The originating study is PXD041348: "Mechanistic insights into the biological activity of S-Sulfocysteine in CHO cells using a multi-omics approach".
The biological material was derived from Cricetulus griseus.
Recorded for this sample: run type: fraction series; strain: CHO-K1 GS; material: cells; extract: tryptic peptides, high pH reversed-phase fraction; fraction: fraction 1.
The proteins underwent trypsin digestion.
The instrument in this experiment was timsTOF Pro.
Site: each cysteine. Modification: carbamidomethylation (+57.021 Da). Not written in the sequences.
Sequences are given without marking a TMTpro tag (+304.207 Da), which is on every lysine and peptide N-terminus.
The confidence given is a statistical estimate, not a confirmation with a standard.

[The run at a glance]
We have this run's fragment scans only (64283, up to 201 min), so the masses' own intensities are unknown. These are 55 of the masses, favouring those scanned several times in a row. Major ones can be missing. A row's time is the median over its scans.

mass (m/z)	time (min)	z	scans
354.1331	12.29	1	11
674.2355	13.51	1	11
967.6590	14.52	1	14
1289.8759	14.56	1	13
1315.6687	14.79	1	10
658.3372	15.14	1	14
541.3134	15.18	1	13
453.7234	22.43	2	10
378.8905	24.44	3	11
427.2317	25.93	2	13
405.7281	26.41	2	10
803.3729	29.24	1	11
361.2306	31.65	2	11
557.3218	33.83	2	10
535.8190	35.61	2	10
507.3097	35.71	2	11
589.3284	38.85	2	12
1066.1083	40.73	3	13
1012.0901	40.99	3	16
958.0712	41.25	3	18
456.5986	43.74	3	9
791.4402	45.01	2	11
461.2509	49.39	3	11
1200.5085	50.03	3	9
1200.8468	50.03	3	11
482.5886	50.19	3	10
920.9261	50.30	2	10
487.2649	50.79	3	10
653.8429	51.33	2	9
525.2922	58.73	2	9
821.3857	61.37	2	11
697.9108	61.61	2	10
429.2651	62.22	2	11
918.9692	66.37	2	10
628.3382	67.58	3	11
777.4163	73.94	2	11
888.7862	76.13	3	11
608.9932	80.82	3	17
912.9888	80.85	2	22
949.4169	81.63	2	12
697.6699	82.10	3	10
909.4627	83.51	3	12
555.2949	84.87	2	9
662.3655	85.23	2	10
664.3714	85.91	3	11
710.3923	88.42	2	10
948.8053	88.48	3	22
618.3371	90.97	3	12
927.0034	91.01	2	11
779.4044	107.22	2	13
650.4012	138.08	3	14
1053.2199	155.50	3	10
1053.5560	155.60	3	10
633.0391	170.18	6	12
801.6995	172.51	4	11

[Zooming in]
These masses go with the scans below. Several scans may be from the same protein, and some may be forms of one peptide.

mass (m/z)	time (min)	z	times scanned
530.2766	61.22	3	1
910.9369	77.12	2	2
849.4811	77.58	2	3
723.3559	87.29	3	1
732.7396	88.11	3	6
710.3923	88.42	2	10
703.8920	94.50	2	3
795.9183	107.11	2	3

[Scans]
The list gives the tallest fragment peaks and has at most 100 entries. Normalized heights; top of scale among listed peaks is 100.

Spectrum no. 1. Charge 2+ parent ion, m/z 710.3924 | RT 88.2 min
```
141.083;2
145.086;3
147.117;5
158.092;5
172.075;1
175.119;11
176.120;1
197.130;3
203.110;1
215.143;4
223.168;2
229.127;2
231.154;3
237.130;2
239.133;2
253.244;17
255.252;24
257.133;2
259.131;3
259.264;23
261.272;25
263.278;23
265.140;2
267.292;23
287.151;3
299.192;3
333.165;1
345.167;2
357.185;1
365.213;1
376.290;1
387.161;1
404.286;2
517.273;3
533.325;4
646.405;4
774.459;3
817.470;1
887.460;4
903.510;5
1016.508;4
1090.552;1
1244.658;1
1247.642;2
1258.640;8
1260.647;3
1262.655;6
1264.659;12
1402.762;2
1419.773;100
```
Peak labels:
y(1) +R	175.119
y(4) +LND	517.273
y(7) +LQE	887.460
y(8) +E	1016.508
b(1) +V	404.286
b(2) +E	533.325
b(3) +L	646.405
b(4) +Q	774.459
b(5) +E	903.510
y(1)-NH3	158.092
y(3)-NH3	387.161
a(1)	376.290
precursor	1419.773
y(1) M+1	176.120
Interpretation: VELQELNDR
ID confidence: 0.90
Close rivals: none close

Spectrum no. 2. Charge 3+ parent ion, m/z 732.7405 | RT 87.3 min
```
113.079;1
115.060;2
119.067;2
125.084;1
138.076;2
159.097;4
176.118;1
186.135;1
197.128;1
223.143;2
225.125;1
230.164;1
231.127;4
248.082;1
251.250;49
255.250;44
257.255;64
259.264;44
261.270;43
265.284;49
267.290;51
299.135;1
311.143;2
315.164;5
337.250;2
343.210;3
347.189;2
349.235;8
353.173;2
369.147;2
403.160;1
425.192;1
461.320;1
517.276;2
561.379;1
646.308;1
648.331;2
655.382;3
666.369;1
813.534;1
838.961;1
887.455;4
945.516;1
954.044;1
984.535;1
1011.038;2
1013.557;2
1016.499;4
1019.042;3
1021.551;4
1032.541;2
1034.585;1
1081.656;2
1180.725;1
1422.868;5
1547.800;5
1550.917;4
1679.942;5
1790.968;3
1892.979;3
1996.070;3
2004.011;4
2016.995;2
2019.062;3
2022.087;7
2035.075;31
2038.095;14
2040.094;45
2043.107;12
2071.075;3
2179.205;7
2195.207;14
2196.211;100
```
Relative to scan 1, the neutral mass is about 776.43 Da heavier. Shared peaks include that scan's y(4), y(7) and y(8). Shifted by that mass: scan 1's b(1) to 1180.725 (b(5) here), b(4) to 1550.917 (b(8) here), b(5) to 1679.942 (b(9) here).
Peak labels:
y(4)	517.276
y(5) +E	646.308
y(7) +LQ	887.455
y(8) +E	1016.499
y(11)++ +EKV	838.961
y(12) +N	1790.968
b(4)	1081.656
b(5) +V	1180.725
b(6)++ +E	655.382
b(7) +L	1422.868
b(8) +Q	1550.917
b(9) +E	1679.942
b(11)++ +LN	954.044
b(12) +D	2022.087
b(11)-NH3++	945.516
precursor	2196.211
Interpretation: TNEKVELQELNDR
ID confidence: 0.90
Close rivals: none close

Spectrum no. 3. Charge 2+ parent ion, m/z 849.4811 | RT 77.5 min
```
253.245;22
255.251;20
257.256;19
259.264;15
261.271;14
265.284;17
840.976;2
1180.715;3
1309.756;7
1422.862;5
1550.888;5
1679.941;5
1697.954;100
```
Against scan 2, the neutral mass is about 498.25 Da lighter. Recurring here: that scan's b(5), b(7) and b(8).
Peak labels:
b(5)	1180.715
b(6) +E	1309.756
b(7) +L	1422.862
b(8) +Q	1550.888
precursor-NH3++	840.976
precursor	1697.954
Interpretation: TNEKVELQE
ID confidence: 0.85
Close rivals: another sequence or form (confidence 0.15)

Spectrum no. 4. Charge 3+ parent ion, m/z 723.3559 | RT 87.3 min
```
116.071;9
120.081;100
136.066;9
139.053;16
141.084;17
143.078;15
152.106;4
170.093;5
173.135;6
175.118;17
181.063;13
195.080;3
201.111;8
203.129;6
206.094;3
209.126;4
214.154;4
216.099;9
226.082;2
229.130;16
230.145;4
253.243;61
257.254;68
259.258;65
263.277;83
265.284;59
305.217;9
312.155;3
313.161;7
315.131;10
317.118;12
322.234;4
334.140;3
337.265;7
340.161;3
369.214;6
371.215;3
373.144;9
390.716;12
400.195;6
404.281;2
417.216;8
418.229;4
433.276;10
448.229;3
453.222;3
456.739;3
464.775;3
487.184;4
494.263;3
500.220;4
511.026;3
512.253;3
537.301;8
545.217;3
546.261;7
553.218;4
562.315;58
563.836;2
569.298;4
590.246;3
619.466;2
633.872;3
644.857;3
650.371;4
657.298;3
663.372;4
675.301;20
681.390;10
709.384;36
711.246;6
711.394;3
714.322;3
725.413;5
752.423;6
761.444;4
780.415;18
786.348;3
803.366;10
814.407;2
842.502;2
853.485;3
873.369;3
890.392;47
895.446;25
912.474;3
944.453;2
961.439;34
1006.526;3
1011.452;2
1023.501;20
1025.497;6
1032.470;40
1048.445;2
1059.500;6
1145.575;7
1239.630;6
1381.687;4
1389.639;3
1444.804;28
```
Peak labels:
y(1) +R	175.118
y(3) +NQ	417.216
y(4) +E	546.261
y(5) +E	675.301
y(6) +Q	803.366
y(7) +S	890.392
y(8) +A	961.439
y(9) +A	1032.470
y(10) +L	1145.575
b(1) +Q	433.276
b(2) +E	562.315
b(3) +F	709.384
b(4) +A	780.415
b(5) +D	895.446
b(6) +Q	1023.501
y(3)-NH3	400.195
y(5)-H2O	657.298
y(6)-NH3	786.348
y(7)-NH3	873.369
a(3)	681.390
a(4)	752.423
int(ADQ)	315.131
int(FAD)	334.140
Imm-F	120.081
Interpretation: QEFADQLAASQEENQR
ID confidence: 0.99
Close rivals: none close

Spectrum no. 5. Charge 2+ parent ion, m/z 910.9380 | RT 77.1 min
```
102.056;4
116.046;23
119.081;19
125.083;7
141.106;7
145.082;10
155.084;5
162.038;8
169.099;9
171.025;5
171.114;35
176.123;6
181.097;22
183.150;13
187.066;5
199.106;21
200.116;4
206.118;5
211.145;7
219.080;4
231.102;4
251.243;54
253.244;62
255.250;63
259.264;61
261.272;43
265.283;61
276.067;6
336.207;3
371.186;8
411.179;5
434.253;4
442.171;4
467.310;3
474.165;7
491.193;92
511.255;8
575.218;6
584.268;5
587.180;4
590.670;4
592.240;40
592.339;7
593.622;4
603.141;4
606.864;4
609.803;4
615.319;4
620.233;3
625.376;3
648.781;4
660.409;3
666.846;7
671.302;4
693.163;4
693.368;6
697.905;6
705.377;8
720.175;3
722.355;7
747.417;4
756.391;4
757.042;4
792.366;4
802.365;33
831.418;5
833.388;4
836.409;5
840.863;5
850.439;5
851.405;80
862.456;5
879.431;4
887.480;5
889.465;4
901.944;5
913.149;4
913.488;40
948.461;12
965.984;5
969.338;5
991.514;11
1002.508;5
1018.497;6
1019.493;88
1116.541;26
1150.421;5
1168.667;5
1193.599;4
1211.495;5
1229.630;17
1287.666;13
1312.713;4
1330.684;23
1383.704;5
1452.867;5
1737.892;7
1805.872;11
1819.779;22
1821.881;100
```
Peak labels:
y(4)	491.193
y(5) +T	592.240
y(7) +PI	802.365
b(1) +E	434.253
b(4) +NSS	722.355
b(5) +E	851.405
b(6) +P	948.461
b(7) +A	1019.493
b(8) +P	1116.541
b(9) +I	1229.630
b(10) +T	1330.684
y(2)-NH3	276.067
y(4)-NH3	474.165
y(5)-NH3	575.218
b(5)-H2O	833.388
precursor-H2O++	901.944
Imm-E	102.056
Interpretation: ENSSEPAPITPTCN
ID confidence: 0.99
Close rivals: none close

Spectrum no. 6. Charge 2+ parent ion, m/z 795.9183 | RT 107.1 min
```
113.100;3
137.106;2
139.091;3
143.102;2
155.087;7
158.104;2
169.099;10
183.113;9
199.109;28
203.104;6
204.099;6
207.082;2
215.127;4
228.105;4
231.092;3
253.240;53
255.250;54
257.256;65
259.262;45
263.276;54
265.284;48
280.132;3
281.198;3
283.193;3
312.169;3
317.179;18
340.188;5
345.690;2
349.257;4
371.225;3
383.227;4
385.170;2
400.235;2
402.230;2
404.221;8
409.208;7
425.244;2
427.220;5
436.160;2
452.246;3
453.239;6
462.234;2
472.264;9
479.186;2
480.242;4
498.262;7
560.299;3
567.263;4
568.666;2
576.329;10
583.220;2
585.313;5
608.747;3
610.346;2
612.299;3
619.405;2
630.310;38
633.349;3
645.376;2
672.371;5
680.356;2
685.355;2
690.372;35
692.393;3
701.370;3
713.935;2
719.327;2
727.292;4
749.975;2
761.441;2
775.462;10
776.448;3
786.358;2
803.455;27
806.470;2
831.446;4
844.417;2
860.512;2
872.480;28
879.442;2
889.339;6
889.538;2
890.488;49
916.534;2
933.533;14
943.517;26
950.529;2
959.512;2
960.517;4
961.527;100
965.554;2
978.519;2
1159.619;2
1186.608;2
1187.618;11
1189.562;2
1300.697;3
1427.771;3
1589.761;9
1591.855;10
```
Peak labels:
y(2) +AN	204.099
y(6)	630.310
b(3) +VGD	576.329
b(4) +G	633.349
b(5) +G	690.372
b(6) +L	803.455
b(7) +S	890.488
b(8) +A	961.527
b(10) +PE	1187.618
b(11) +I	1300.697
y(6)-H2O	612.299
b(5)-H2O	672.371
b(7)-H2O	872.480
b(8)-H2O	943.517
a(6)	775.462
a(8)	933.533
a(10)	1159.619
int(PEI)	340.188
int(SAPE)	385.170
int(PEIS)	427.220
Interpretation: VGDGGLSAPEISAN
ID confidence: 0.99
Close rivals: none close

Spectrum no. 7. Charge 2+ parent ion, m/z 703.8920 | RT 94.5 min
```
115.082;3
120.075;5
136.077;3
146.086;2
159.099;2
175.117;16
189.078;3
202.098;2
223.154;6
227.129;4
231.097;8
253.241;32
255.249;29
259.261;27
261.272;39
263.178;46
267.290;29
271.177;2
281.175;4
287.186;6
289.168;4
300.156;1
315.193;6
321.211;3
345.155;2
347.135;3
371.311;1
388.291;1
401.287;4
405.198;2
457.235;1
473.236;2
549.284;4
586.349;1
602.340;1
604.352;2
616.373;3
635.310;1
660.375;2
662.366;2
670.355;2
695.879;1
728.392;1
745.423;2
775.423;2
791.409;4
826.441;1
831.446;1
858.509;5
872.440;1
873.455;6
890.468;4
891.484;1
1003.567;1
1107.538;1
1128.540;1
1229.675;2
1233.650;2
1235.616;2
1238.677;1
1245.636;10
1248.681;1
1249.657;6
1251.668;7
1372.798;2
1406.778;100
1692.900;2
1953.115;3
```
Peak labels:
y(1) +R	175.117
y(6)	616.373
y(7) +E	745.423
y(8) +L	858.509
b(2) +ED	549.284
b(3) +L	662.366
b(4) +E	791.409
b(5) +V	890.468
b(6) +L	1003.567
y(7)-NH3	728.392
precursor	1406.778
Interpretation: EDLEVLGTAR
ID confidence: 0.90
Close rivals: none close

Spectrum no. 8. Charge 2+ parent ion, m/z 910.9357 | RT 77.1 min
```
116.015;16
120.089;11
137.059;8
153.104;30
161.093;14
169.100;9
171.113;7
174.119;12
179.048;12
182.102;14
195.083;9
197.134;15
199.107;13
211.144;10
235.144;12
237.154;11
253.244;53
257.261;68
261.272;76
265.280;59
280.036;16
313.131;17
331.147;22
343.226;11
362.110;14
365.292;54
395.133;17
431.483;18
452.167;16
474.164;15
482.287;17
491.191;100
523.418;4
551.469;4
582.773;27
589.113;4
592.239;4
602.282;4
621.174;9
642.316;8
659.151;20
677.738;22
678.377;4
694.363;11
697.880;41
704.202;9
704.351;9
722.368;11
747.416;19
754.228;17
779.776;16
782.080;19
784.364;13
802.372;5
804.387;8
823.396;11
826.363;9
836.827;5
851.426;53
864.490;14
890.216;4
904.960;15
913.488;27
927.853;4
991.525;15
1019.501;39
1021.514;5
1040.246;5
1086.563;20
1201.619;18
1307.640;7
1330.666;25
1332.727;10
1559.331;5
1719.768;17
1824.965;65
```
Same precursor as scan 5 and at about the same time. The peaks in common include scan 5's b(4), b(7), b(10), y(4), y(5) and y(7).
Peak labels:
y(4)	491.191
y(5) +T	592.239
y(7) +PI	802.372
b(4)	722.368
b(7) +EPA	1019.501
b(10) +PIT	1330.666
y(4)-NH3	474.164
y(7)-H2O	784.364
b(4)-H2O	704.351
Interpretation: ENSSEPAPITPTCN
ID confidence: 0.55
Close rivals: another sequence or form (confidence 0.45)

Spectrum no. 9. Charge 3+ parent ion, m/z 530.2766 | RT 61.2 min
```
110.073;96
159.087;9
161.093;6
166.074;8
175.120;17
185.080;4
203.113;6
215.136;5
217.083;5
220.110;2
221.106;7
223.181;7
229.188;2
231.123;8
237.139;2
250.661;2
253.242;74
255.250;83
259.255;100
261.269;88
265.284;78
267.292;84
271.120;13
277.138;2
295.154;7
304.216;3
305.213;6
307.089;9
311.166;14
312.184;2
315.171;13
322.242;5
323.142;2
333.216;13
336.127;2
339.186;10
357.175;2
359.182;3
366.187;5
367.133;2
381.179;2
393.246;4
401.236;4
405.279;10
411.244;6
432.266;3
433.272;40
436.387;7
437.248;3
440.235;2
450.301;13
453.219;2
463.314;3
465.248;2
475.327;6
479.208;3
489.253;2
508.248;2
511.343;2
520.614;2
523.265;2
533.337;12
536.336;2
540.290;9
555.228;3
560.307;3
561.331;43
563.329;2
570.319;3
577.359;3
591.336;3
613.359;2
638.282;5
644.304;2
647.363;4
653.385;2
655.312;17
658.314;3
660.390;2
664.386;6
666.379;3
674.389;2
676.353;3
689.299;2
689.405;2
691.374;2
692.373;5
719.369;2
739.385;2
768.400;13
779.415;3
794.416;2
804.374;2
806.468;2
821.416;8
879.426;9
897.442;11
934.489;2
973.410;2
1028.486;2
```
Peak labels:
y(1) +R	175.120
y(2) +H	312.184
y(3) +V	411.244
y(4) +E	540.290
y(5) +D	655.312
y(6) +L	768.400
y(7) +E	897.442
y(8) +M	1028.486
b(1) +Q	433.272
b(2) +Q	561.331
b(3) +M	692.373
b(4) +E	821.416
b(5) +L	934.489
y(2)-NH3	295.154
y(4)-NH3	523.265
y(5)-NH3	638.282
y(7)-H2O	879.426
a(1)	405.279
a(2)	533.337
a(3)	664.386
Imm-H	110.073
intact tag	305.213
Interpretation: QQMELDEVHR
ID confidence: 0.99
Close rivals: none close

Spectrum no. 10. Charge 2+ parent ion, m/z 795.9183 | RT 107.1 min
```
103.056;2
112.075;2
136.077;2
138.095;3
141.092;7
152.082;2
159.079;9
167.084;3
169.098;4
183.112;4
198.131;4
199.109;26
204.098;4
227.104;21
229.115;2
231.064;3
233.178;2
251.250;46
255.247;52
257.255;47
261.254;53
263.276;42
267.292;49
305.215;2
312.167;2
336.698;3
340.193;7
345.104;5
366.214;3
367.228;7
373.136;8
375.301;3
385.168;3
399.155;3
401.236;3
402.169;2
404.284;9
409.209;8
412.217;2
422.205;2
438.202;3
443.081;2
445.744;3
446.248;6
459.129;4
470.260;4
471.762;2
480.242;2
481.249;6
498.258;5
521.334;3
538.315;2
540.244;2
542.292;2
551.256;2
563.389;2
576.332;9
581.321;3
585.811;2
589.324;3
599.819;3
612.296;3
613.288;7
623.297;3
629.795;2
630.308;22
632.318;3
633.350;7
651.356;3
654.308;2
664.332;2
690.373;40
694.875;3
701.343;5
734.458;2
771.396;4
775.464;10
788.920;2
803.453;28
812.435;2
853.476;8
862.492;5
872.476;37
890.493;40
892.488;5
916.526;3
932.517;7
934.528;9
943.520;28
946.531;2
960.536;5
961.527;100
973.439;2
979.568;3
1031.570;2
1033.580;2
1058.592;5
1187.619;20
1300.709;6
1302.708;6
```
The same precursor as scan 6 and at about the same time. Recurring here: that scan's b(5), b(6), b(7), b(8), b(10), b(11), y(2) and y(6).
Peak labels:
y(2) +AN	204.098
y(6)	630.308
y(7) +A	701.343
b(1) +V	404.284
b(3) +GD	576.332
b(4) +G	633.350
b(5) +G	690.373
b(6) +L	803.453
b(7) +S	890.493
b(8) +A	961.527
b(9) +P	1058.592
b(10) +E	1187.619
b(11) +I	1300.709
y(6)-H2O	612.296
y(6)-NH3	613.288
b(7)-H2O	872.476
b(8)-H2O	943.520
a(6)	775.464
a(7)	862.492
int(PEISA)	498.258
intact tag	305.215
Interpretation: VGDGGLSAPEISAN
ID confidence: 0.99
Close rivals: none close

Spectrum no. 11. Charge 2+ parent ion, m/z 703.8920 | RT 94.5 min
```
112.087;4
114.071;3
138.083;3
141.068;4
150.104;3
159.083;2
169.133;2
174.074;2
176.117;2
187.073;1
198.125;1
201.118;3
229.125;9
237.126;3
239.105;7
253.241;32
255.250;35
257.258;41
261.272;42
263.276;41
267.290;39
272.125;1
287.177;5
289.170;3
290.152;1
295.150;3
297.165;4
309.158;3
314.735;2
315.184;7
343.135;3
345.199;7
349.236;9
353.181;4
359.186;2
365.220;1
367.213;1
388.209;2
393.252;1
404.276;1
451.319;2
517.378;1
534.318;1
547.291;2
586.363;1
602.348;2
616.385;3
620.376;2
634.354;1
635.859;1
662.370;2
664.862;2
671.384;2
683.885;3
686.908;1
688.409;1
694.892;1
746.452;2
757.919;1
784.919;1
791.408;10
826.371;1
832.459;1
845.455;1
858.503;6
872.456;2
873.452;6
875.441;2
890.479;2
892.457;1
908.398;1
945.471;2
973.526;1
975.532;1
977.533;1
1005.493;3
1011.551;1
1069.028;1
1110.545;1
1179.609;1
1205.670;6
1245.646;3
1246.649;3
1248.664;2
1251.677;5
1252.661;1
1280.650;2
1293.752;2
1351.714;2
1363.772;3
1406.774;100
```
Same precursor as scan 7 and at about the same time. Recurring here: that scan's b(3), b(4), b(5), y(6) and y(8).
Peak labels:
y(6)	616.385
y(8) +LE	858.503
y(9) +D	973.526
b(3) +EDL	662.370
b(4) +E	791.408
b(5) +V	890.479
y(2)-NH3	229.125
b(5)-H2O	872.456
precursor-H2O++	694.892
precursor	1406.774
Imm-R-NH3	112.087
Interpretation: EDLEVLGTAR
ID confidence: 0.90
Close rivals: none close

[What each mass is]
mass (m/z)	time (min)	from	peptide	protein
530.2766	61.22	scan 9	QQMELDEVHR	Cep131
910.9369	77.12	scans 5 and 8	ENSSEPAPITPTCN	Rrp1b
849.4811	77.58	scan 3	TNEKVELQE	VIM
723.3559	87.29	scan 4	QEFADQLAASQEENQR	Cep131
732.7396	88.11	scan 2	TNEKVELQELNDR	VIM
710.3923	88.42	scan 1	VELQELNDR	VIM
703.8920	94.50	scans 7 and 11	EDLEVLGTAR	Cep131
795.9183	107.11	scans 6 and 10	VGDGGLSAPEISAN	Rrp1b

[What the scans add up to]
- Scans 1, 2 and 3: 3 peptides of Vimentin (VIM, P48670). These scans cover residues 83-95 of its 448 residues.
- Scans 4, 7, 9 and 11: 3 peptides of Centrosomal protein of 131 kDa isoform X1 (Cep131, A0A9J7JNT5). These scans cover residues 430-439, 991-1006 and 1018-1027 of its 1072 residues.
- Scans 5, 6 and 10: 2 peptides of Ribosomal RNA processing protein 1 homolog B isoform X2 (Rrp1b, A0A8C2LUX2). These scans cover residues 239-252 and 453-466 of its 745 residues. Scan 8 may belong here too.